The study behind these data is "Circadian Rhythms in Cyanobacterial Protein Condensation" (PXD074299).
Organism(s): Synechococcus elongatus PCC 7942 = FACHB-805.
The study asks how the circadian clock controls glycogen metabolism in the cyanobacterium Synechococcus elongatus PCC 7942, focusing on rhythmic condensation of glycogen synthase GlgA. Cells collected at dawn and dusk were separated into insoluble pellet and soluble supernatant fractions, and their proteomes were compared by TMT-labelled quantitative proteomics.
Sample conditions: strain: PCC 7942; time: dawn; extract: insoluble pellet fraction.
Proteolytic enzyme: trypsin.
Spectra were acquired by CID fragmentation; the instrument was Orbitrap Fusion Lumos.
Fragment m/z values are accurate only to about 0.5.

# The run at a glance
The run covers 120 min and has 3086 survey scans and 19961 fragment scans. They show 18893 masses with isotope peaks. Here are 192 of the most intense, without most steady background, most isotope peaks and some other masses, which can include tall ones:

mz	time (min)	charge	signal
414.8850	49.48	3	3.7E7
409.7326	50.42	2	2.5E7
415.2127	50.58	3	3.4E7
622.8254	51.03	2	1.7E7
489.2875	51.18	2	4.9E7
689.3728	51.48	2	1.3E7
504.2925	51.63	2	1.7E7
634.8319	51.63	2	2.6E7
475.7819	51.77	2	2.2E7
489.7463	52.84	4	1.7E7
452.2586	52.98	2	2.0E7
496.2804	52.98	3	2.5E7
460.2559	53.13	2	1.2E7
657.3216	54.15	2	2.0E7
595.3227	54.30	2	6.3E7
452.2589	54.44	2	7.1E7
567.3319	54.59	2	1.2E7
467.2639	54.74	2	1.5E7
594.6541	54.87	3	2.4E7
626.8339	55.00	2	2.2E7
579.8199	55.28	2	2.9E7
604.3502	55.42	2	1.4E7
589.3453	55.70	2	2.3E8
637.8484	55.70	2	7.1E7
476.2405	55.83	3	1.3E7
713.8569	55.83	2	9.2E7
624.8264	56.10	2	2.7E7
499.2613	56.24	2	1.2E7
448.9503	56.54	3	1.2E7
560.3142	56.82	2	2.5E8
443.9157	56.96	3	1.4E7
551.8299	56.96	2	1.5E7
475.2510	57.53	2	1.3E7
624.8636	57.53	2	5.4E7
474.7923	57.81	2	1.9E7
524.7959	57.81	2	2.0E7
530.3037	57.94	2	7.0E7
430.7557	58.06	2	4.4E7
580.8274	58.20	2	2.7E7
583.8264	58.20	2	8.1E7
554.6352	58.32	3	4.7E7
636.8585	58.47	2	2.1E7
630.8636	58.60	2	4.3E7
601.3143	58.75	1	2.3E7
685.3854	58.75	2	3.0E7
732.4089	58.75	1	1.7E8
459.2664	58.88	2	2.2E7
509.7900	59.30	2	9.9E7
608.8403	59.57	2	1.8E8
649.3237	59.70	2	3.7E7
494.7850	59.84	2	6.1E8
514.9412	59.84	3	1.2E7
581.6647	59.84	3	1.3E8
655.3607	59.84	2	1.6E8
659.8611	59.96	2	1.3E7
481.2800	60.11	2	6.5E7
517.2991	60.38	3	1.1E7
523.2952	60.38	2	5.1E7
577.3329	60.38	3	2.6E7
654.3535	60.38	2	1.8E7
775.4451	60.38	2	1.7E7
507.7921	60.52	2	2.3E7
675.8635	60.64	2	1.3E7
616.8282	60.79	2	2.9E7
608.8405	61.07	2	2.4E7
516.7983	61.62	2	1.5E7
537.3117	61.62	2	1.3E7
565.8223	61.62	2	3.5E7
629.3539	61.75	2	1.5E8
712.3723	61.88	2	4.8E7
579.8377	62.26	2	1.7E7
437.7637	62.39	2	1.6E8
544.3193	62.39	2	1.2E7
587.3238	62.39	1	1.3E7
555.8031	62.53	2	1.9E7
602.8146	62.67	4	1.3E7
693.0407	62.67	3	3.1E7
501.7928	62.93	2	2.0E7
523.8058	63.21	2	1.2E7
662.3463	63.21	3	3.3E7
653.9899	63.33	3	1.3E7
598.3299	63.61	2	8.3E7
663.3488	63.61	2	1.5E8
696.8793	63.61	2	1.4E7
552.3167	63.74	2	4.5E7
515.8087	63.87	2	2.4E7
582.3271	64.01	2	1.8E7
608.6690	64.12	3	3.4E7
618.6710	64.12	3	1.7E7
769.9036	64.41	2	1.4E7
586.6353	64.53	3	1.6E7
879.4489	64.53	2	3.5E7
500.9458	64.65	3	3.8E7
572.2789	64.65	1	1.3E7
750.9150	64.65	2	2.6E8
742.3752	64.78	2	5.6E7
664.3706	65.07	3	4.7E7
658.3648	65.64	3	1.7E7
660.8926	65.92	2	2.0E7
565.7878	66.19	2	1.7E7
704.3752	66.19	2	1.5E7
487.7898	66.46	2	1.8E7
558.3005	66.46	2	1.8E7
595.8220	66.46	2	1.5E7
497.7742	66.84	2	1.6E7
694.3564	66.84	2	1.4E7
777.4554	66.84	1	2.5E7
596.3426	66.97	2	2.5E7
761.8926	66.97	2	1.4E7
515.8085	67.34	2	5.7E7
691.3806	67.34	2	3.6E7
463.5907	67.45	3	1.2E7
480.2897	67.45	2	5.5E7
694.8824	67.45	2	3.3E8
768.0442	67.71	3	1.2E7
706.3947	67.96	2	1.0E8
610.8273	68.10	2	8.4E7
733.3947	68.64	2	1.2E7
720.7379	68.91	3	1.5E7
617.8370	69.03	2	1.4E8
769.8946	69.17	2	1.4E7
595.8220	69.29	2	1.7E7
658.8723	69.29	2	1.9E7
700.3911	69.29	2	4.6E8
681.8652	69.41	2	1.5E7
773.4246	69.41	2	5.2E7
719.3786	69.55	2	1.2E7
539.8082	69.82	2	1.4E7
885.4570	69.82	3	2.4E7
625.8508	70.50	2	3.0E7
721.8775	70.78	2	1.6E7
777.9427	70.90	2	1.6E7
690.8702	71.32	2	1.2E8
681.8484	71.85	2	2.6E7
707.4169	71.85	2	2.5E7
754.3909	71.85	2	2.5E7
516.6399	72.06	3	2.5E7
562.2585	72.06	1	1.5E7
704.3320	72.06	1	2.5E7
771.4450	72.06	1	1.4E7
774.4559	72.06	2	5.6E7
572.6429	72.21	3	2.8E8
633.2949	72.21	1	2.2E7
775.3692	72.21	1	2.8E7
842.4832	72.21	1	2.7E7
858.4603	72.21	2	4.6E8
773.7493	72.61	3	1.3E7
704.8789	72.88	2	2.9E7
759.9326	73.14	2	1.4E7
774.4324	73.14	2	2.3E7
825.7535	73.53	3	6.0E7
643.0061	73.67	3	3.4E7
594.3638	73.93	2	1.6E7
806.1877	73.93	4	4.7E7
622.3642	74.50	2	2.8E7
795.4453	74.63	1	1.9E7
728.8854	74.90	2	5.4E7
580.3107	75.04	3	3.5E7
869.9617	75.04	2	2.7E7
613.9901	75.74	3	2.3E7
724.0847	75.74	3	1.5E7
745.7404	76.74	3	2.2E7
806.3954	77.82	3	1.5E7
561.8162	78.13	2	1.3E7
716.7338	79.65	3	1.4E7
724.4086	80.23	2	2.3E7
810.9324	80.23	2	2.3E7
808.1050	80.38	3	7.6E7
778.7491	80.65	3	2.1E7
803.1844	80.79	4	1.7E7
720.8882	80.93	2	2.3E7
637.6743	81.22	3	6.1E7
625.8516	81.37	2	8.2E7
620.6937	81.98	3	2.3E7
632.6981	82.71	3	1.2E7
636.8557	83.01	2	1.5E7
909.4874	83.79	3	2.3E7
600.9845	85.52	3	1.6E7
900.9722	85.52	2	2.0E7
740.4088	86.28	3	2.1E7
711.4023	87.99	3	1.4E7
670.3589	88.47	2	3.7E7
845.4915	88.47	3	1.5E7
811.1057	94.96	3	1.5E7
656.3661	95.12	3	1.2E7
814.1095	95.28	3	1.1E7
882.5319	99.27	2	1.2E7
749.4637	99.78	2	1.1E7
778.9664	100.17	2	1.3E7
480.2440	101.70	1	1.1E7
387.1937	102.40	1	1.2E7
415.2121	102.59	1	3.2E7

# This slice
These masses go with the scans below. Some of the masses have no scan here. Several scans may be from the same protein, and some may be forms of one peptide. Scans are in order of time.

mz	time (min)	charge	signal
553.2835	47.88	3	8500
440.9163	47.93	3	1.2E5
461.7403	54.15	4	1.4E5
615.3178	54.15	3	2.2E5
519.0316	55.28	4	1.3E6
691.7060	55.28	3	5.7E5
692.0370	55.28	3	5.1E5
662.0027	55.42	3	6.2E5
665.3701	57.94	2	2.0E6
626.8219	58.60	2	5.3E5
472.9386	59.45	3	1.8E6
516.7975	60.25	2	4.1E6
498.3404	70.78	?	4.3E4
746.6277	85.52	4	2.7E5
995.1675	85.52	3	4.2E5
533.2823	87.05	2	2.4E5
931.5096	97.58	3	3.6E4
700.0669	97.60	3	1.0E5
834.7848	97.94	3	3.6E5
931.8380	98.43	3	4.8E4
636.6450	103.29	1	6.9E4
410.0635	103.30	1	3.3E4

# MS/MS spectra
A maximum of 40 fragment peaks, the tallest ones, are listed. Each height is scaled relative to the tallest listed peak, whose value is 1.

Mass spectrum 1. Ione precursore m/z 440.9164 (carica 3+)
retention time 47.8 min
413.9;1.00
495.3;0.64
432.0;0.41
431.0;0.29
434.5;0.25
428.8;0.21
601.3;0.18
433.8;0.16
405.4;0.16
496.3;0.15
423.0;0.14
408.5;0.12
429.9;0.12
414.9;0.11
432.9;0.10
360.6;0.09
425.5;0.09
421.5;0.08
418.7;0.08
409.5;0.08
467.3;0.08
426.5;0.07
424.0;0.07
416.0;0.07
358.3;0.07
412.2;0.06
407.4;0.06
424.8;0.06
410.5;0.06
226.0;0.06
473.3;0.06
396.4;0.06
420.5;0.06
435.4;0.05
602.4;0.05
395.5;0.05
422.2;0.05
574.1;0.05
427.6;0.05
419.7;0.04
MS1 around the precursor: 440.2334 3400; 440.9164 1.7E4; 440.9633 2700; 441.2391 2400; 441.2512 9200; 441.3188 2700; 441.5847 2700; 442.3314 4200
Fragment assignments: y7^2 413.9 | b2 495.3 | y5 601.3 | b2 13C 496.3 | b4^2 360.6 | a2 467.3 | b1 358.3 | y4 473.3 | y5 13C 602.4
Interpretation: [TMT6plex]-QHPQQQVAR
P(correct): 95%
From: Uncharacterized protein (Synpcc7942_1889, Q31M00)

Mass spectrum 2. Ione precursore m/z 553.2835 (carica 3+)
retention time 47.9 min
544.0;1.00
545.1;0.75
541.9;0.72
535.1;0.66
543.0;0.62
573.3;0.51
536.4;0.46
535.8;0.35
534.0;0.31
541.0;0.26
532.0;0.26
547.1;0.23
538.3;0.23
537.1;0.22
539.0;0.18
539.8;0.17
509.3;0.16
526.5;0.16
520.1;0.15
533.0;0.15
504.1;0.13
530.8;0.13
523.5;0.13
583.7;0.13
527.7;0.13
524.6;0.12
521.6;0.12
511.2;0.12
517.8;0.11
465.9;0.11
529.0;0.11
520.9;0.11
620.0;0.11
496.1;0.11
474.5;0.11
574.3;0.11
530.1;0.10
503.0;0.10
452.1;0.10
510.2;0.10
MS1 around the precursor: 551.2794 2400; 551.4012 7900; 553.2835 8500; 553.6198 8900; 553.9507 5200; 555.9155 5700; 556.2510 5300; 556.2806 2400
Fragment assignments: b3 573.3 | b7^2 532.0 | b3 13C 574.3
Interpretation: [TMT6plex]-EVDHHSQNGHLR
P(correct): 85%
From: Uncharacterized protein (Synpcc7942_1889, Q31M00)

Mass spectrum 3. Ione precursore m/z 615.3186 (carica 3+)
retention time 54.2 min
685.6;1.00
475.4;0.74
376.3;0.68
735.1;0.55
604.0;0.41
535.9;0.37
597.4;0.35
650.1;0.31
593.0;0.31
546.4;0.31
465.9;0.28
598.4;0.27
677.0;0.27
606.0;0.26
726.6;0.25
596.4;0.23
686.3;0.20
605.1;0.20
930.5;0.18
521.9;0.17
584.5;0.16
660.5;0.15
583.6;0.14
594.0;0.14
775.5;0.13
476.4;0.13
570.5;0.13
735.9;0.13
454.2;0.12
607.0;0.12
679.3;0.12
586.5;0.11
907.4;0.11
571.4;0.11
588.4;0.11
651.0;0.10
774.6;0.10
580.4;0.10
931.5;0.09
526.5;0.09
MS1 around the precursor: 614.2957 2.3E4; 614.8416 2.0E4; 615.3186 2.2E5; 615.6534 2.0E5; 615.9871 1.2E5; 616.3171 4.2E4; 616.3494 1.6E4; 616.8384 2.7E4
Fragment assignments: b12^2 685.6 | y2 475.4 | y1 376.3 | b13^2 735.1 | b9^2 535.9 | b11^2 650.1 | b10^2 593.0 | y3 546.4 | y4 660.5 | y8^2 583.6 | y2 13C 476.4 | b8^2 454.2 | b6 679.3 | b8 907.4 | y5 774.6 | b5 580.4 | y7^2 526.5
Interpretation: HHAAYVNNYNNAVK[TMT6plex]
P(correct): 99%
From: Superoxide dismutase [Fe] (sodB, P18655)

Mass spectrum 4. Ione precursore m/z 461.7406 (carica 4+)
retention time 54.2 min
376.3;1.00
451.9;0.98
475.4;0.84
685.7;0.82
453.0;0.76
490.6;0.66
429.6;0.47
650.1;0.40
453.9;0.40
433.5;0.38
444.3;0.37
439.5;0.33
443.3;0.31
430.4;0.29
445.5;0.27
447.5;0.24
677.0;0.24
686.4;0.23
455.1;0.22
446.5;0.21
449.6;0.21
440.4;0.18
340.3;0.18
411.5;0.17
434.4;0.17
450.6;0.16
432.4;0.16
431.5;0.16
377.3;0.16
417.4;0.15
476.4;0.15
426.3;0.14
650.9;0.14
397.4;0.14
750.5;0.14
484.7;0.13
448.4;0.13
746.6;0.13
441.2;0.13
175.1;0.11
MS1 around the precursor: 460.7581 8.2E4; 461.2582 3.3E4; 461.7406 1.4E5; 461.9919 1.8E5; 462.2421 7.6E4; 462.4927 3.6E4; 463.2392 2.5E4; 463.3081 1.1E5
The same neutral mass as scan 3, at another charge and at about the same time. Recurring here: that scan's b11^2, b12^2, y1 and y2.
Fragment assignments: y1 376.3 | y2 475.4 | b12^2 685.7 | b11^2 650.1 | b11^3 433.5 | b6^2 340.3 | y1 13C 377.3 | y2 13C 476.4 | b7^2 397.4
Interpretation: HHAAYVNNYNNAVK[TMT6plex]
P(correct): 99%
From: Superoxide dismutase [Fe] (sodB, P18655)

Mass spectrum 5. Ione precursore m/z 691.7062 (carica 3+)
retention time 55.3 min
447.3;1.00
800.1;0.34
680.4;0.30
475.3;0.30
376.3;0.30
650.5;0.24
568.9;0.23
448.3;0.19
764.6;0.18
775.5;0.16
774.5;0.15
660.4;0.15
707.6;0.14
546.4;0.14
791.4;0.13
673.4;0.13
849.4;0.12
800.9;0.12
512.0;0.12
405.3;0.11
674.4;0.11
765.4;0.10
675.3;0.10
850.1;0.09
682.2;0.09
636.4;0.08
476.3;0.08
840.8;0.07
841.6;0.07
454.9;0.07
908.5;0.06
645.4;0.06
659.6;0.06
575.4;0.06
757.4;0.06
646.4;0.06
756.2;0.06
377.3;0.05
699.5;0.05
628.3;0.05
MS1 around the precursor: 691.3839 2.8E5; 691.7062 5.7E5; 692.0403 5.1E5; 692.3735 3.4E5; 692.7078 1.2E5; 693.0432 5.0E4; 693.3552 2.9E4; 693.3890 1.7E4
Against scan 3, this peptide measures about 229.16 Da heavier. Recurring here: that scan's y1, y2, y3, y4 and y5. Shifted by that mass, divided by the ion's charge: scan 3's b6 to 908.5, b8^2 to 568.9, b9^2 to 650.5, b10^2 to 707.6, b11^2 to 764.6.
Fragment assignments: b12^2 800.1 | y2 475.3 | y1 376.3 | b9^2 650.5 | b8^2 568.9 | b11^2 764.6 | y5 774.5 | y4 660.4 | b10^2 707.6 | y3 546.4 | b13^2 849.4 | b7^2 512.0 | b5^2 405.3 | b6^2 454.9 | b6 908.5 | b3 575.4 | y5-17 757.4 | b4 646.4 | y1 13C 377.3 | b4-18 628.3
Interpretation: [TMT6plex]-HHAAYVNNYNNAVK[TMT6plex]
P(correct): 99%
From: Superoxide dismutase [Fe] (sodB, P18655)

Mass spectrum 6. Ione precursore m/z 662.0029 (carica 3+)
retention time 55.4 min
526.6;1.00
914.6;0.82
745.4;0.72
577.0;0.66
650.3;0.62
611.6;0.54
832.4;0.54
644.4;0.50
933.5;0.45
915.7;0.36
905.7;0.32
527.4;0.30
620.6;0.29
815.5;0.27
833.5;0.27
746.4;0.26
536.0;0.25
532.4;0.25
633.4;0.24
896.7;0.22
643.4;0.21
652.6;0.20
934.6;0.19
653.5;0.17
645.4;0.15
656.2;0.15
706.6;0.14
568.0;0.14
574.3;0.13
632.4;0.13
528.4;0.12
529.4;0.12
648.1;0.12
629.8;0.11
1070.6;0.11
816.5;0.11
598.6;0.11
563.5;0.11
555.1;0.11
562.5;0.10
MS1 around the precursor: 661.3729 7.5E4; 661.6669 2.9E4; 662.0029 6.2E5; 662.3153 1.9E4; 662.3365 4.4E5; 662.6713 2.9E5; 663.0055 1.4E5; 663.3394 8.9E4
Fragment assignments: b8^2 526.6 | b7 914.6 | y7 745.4 | b9^2 577.0 | b10-18^2 611.6 | y8 832.4 | y9 933.5 | b7 13C 915.7 | b16^2 905.7 | b10^2 620.6 | b6 815.5 | y8 13C 833.5 | y7 13C 746.4 | y10^2 536.0 | y9 13C 934.6 | b9-18^2 568.0 | y10 1070.6 | b6 13C 816.5
Interpretation: [TMT6plex]-IEANSAVHTSPSPSSDR
P(correct): 90%
From: Rho termination factor-like N-terminal domain-containing protein (Synpcc7942_0971, Q31PL8)

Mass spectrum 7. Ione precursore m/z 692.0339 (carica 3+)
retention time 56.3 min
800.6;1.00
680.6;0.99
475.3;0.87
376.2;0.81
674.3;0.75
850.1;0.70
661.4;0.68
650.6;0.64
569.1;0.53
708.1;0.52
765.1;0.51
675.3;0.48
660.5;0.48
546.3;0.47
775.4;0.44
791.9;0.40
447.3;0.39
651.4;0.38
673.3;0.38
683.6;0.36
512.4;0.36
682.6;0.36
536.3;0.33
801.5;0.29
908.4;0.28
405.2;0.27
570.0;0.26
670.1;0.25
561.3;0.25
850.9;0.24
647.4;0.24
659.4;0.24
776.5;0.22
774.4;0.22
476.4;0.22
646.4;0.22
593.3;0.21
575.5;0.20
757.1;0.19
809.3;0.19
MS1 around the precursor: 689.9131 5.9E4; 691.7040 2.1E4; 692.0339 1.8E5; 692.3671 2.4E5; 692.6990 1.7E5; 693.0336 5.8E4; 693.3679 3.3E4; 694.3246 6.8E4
Against scan 5, the neutral mass is about 0.98 Da heavier. Recurring here: that scan's b7^2, b10^2, b12^2, y1, y2, y3, y4 and y5.
Fragment assignments: b12^2 800.6 | y2 475.3 | y1 376.2 | b13^2 850.1 | b10^2 708.1 | b11^2 765.1 | y4 660.5 | y3 546.3 | b7^2 512.4 | b6 908.4 | b5^2 405.2 | y5 774.4 | y2 13C 476.4 | b4 646.4 | b5 809.3
Interpretation: [TMT6plex]-HHAAYVN[Deamidated]NYNNAVK[TMT6plex]
P(correct): 80%
Other candidates: [TMT6plex]-HHAAYVNN[Deamidated]YNNAVK[TMT6plex] - 10%; [TMT6plex]-HHAAYVNNYN[Deamidated]NAVK[TMT6plex] - 5%
From: Superoxide dismutase [Fe] (sodB, P18655)

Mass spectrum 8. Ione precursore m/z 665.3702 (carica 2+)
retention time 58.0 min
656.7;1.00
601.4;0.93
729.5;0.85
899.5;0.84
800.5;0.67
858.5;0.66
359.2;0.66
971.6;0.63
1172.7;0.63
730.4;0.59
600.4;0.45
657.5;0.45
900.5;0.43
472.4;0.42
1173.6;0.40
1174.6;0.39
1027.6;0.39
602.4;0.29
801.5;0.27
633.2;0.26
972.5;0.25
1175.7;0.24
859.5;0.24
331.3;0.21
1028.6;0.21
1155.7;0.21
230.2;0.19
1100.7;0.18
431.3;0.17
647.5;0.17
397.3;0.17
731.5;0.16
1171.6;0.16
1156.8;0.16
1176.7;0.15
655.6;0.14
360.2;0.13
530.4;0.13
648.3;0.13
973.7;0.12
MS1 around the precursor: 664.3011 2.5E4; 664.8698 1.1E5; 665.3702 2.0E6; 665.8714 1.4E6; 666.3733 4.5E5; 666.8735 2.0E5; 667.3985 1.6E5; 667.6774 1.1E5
Fragment assignments: precursor-18^2 656.7 | y5 601.4 | b4 729.5 | b6 899.5 | b5 800.5 | y7 858.5 | b1 359.2 | y8 971.6 | y6 730.4 | b3 600.4 | b6 13C 900.5 | b2 472.4 | b7 1027.6 | y5 13C 602.4 | b5 13C 801.5 | y8 13C 972.5 | y7 13C 859.5 | a1 331.3 | b7 13C 1028.6 | b8 1155.7 | y3 431.3 | y6 13C 731.5 | b8 13C 1156.8 | b1 13C 360.2 | y4 530.4
Interpretation: [TMT6plex]-EIQEAVQQR
P(correct): 99%
From: Peptide chain release factor 3 (prfC, Q31KM4)

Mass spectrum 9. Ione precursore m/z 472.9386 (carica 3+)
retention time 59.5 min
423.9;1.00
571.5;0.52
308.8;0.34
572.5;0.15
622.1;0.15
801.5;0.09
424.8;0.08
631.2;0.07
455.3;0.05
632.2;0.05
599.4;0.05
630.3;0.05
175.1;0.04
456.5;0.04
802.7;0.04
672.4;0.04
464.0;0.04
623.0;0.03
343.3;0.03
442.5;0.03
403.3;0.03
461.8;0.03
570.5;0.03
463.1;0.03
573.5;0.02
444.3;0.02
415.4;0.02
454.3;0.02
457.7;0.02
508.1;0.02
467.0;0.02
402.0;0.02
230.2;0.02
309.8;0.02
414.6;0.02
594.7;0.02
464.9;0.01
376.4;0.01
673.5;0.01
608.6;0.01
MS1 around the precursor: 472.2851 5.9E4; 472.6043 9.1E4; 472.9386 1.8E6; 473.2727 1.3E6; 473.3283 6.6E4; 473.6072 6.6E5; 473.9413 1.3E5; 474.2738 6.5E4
Fragment assignments: y7^2 423.9 | b3 571.5 | y5^2 308.8 | b3 13C 572.5 | b9^2 622.1 | b5 801.5 | y1 175.1 | b5 13C 802.7 | b4 672.4 | b1 343.3 | y3 403.3 | b4 13C 673.5
Interpretation: [TMT6plex]-IIDTEGRVER
P(correct): 99%
From: Large ribosomal subunit protein bL31 (rpmE, Q31L35)

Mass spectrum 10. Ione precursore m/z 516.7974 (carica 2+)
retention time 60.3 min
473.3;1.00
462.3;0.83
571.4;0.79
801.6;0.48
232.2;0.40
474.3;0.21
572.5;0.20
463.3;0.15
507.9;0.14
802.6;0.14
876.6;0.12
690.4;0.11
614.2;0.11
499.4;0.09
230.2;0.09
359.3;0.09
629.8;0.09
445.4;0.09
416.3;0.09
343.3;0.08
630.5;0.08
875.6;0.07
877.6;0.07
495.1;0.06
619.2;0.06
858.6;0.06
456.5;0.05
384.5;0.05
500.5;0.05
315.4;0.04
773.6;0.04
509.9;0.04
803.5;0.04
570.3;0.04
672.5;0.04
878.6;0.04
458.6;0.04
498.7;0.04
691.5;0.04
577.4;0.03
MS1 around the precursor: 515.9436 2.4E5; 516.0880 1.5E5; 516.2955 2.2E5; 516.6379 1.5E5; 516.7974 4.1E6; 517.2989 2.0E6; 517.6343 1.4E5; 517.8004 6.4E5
Compared with scan 9, this peptide measures about 384.21 Da lighter. Recurring here: that scan's b1, b3, b4 and b5.
Fragment assignments: y4 462.3 | b3 571.4 | b5 801.6 | y2 232.2 | b3 13C 572.5 | y4 13C 463.3 | precursor-18^2 507.9 | b5 13C 802.6 | y6 690.4 | y4-17 445.4 | b1 343.3 | b6 858.6 | b2 456.5 | a1 315.4 | a5 773.6 | b4 672.5 | y6 13C 691.5 | y5 577.4
Interpretation: [TMT6plex]-IIDTEGR
P(correct): 99%
From: Large ribosomal subunit protein bL31 (rpmE, Q31L35)

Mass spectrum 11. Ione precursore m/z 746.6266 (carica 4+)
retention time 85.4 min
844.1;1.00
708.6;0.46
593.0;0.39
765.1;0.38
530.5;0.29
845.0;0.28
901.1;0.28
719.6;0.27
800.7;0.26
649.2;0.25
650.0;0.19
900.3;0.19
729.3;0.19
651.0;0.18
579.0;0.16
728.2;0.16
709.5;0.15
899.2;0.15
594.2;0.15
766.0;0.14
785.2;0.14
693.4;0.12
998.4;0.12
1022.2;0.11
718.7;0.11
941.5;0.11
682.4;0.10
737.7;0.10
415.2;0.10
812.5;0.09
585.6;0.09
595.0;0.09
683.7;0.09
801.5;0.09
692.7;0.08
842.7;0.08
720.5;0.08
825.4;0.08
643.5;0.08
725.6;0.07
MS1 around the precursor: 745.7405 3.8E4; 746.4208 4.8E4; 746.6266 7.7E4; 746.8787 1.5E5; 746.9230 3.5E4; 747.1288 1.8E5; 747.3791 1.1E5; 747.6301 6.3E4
Fragment assignments: y15^2 844.1 | y12^2 708.6 | b9^2 593.0 | y13^2 765.1 | y9^2 530.5 | y14^2 800.7 | y6 728.2 | b15^2 899.2 | b13^2 785.2 | b8 998.4 | y18^2 1022.2 | b7 941.5 | b2 415.2 | b6 812.5 | b14^2 842.7 | y7 825.4
Interpretation: [TMT6plex]-GQPQTAEGWISALDLQPHPEGGFYR
P(correct): 99%
From: DUF985 domain-containing protein (Synpcc7942_1899, Q31LZ0)

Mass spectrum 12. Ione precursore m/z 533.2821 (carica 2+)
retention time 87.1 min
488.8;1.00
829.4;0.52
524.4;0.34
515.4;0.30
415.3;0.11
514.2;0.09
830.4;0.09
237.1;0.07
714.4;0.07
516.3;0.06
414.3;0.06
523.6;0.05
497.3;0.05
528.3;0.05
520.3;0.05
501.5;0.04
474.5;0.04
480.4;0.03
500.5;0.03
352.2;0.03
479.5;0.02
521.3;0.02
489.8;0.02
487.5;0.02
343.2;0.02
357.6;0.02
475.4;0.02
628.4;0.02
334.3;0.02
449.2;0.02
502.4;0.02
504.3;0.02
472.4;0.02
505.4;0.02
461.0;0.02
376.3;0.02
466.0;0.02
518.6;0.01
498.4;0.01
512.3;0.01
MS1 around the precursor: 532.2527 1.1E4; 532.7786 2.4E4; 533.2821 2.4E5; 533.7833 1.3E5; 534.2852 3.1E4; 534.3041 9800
Fragment assignments: b5 829.4 | precursor-18^2 524.4 | b5 13C 830.4 | y2 237.1 | b4 714.4 | b2 414.3 | b3 528.3 | y4-18 520.3 | y3 352.2 | b1 343.2
Interpretation: [TMT6plex]-LANWDFA
P(correct): 98%
From: Superoxide dismutase [Fe] (sodB, P18655)

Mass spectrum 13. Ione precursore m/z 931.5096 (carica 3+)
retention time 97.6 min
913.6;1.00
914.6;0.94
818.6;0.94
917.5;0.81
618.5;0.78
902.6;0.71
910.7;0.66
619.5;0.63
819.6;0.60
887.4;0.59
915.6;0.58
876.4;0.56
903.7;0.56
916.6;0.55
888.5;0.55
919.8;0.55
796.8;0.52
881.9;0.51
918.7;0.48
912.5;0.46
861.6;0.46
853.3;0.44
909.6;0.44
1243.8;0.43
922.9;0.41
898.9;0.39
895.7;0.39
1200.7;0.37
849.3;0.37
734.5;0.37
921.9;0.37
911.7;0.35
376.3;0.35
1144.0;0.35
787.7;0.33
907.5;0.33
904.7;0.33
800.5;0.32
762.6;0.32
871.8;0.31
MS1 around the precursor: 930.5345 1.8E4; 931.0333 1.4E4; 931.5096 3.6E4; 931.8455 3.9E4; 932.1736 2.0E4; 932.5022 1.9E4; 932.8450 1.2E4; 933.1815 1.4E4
Fragment assignments: b15^2 902.6 | y6 876.4 | b13^2 796.8 | b14^2 853.3 | y1 376.3 | b6 800.5
Interpretation: [TMT6plex]-QAAATQFGSGWAWLVLDNGTLK[TMT6plex]
P(correct): 60%
From: Superoxide dismutase [Fe] (sodB, P18655), if the peptide is right

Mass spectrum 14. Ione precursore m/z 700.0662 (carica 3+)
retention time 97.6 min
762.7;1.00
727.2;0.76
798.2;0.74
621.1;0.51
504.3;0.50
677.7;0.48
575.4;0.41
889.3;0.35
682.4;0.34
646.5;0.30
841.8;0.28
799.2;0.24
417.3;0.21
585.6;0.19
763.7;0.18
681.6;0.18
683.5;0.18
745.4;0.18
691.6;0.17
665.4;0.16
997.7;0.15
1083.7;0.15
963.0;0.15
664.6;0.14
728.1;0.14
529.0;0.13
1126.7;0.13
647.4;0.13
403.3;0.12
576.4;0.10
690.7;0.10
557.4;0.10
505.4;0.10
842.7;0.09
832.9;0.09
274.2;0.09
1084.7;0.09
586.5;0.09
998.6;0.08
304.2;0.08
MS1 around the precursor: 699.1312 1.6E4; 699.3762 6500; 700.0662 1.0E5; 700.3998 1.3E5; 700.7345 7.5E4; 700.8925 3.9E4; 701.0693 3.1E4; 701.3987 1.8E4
Fragment assignments: b12^2 762.7 | b11^2 727.2 | b13^2 798.2 | b9^2 621.1 | y4 504.3 | b10^2 677.7 | y5 575.4 | b15-18^2 889.3 | y6 646.5 | b14^2 841.8 | y3 417.3 | b8^2 585.6 | y7 745.4 | b16^2 963.0 | b7^2 529.0 | y6 13C 647.4 | y5 13C 576.4 | y5-18 557.4 | y4 13C 505.4 | y2 304.2
Interpretation: [TMT6plex]-HAEYVQVLALVAASLER
P(correct): 99%
From: Adenylosuccinate lyase (Synpcc7942_0315, Q31RH2)

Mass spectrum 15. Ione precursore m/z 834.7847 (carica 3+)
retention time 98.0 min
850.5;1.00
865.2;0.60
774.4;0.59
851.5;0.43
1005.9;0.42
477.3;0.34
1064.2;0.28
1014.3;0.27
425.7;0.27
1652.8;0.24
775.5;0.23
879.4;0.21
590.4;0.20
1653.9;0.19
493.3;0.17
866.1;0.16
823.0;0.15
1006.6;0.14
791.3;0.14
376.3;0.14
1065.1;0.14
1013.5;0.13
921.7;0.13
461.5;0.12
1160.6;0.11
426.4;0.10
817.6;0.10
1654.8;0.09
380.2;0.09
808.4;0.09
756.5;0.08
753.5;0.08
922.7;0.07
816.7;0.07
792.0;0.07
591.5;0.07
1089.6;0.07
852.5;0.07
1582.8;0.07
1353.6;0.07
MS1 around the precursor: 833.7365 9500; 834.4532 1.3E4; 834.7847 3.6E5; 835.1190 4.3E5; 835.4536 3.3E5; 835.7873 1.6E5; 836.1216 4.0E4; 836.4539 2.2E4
Fragment assignments: y5 850.5 | y13^2 865.2 | b7 774.4 | y5 13C 851.5 | y16^2 1005.9 | y2 477.3 | b19^2 1064.2 | y5^2 425.7 | b15 1652.8 | b7 13C 775.5 | y3 590.4 | b15 13C 1653.9 | b4 493.3 | b14^2 791.3 | y1 376.3 | b18^2 1013.5 | y14^2 or y6 921.7 | y6^2 461.5 | b3 380.2 | y4 753.5 | y12^2 816.7 | y3 13C 591.5
Interpretation: SYELPALPFDYTALAPYITK[TMT6plex]
P(correct): 99%
From: Superoxide dismutase [Fe] (sodB, P18655)

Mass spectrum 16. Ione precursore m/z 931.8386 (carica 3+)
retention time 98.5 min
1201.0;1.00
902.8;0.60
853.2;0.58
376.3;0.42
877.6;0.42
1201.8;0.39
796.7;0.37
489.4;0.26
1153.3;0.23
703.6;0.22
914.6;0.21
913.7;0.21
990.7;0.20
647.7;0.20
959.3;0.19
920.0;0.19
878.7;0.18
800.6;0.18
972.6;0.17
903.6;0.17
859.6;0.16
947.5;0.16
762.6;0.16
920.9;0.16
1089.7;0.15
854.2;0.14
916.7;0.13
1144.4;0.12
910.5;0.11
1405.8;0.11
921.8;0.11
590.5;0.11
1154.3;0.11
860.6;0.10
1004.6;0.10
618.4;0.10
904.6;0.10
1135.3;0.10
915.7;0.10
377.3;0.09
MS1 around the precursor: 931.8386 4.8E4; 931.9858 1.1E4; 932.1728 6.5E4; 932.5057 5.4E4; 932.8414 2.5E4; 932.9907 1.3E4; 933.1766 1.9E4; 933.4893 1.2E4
Fragment assignments: b21-18^2 1201.0 | b15^2 902.8 | b14^2 853.2 | y1 376.3 | y6 877.6 | b13^2 796.7 | y2 489.4 | b20^2 1153.3 | b12^2 703.6 | y7 990.7 | y4 647.7 | b16^2 959.3 | y6 13C 878.7 | b6 800.6 | y7-18 972.6 | y6-18 859.6 | b7 947.5 | y5 762.6 | y8 1089.7 | b20-18^2 1144.4 | b12 1405.8 | y3 590.5 | y6-18 13C 860.6 | b8 1004.6 | y1 13C 377.3
Interpretation: [TMT6plex]-QAAATQFGSGWAWLVLDN[Deamidated]GTLK[TMT6plex]
P(correct): 98%
From: Superoxide dismutase [Fe] (sodB, P18655)

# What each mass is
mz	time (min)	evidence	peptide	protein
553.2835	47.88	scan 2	[TMT6plex]-EVDHHSQNGHLR	Uncharacterized protein (Q31M00)
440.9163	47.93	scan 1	[TMT6plex]-QHPQQQVAR	Uncharacterized protein (Q31M00)
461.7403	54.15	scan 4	HHAAYVNNYNNAVK[TMT6plex]	sodB
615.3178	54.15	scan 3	HHAAYVNNYNNAVK[TMT6plex]	sodB
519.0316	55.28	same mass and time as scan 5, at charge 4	[TMT6plex]-HHAAYVNNYNNAVK[TMT6plex]	sodB
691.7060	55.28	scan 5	[TMT6plex]-HHAAYVNNYNNAVK[TMT6plex]	sodB
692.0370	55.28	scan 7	[TMT6plex]-HHAAYVN[Deamidated]NYNNAVK[TMT6plex] (site uncertain)	sodB
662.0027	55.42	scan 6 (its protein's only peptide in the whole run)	[TMT6plex]-IEANSAVHTSPSPSSDR	Rho termination factor-like N-terminal domain-containing protein (Q31PL8) (rests on one peptide)
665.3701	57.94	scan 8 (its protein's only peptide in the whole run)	[TMT6plex]-EIQEAVQQR	prfC (rests on one peptide)
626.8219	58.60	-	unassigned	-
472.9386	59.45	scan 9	[TMT6plex]-IIDTEGRVER	rpmE
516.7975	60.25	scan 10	[TMT6plex]-IIDTEGR	rpmE
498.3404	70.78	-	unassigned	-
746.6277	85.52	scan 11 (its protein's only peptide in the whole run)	[TMT6plex]-GQPQTAEGWISALDLQPHPEGGFYR	DUF985 domain-containing protein (Q31LZ0) (rests on one peptide)
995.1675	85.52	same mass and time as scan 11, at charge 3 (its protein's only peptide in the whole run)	[TMT6plex]-GQPQTAEGWISALDLQPHPEGGFYR	DUF985 domain-containing protein (Q31LZ0) (rests on one peptide)
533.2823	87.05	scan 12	[TMT6plex]-LANWDFA	sodB
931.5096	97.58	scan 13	[TMT6plex]-QAAATQFGSGWAWLVLDNGTLK[TMT6plex] (uncertain)	sodB, if the peptide is right
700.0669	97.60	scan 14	[TMT6plex]-HAEYVQVLALVAASLER	Adenylosuccinate lyase (Q31RH2)
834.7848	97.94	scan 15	SYELPALPFDYTALAPYITK[TMT6plex]	sodB
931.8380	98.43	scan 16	[TMT6plex]-QAAATQFGSGWAWLVLDN[Deamidated]GTLK[TMT6plex]	sodB
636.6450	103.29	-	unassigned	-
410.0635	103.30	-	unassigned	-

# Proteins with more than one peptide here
- Scans 1 and 2: 2 peptides of Uncharacterized protein (Synpcc7942_1889, Q31M00). These scans cover residues 93-104 and 393-401 of its 531 residues.
- Scans 3, 4, 5, 7, 12, 15 and 16: 4 peptides of Superoxide dismutase [Fe] (sodB, P18655). These scans cover residues 2-21, 31-44, 118-139 and 186-192 of its 201 residues. Scan 13 may belong here too.
- Scans 9 and 10: 2 peptides of Large ribosomal subunit protein bL31 (rpmE, Q31L35). These scans cover residues 51-60 of its 77 residues.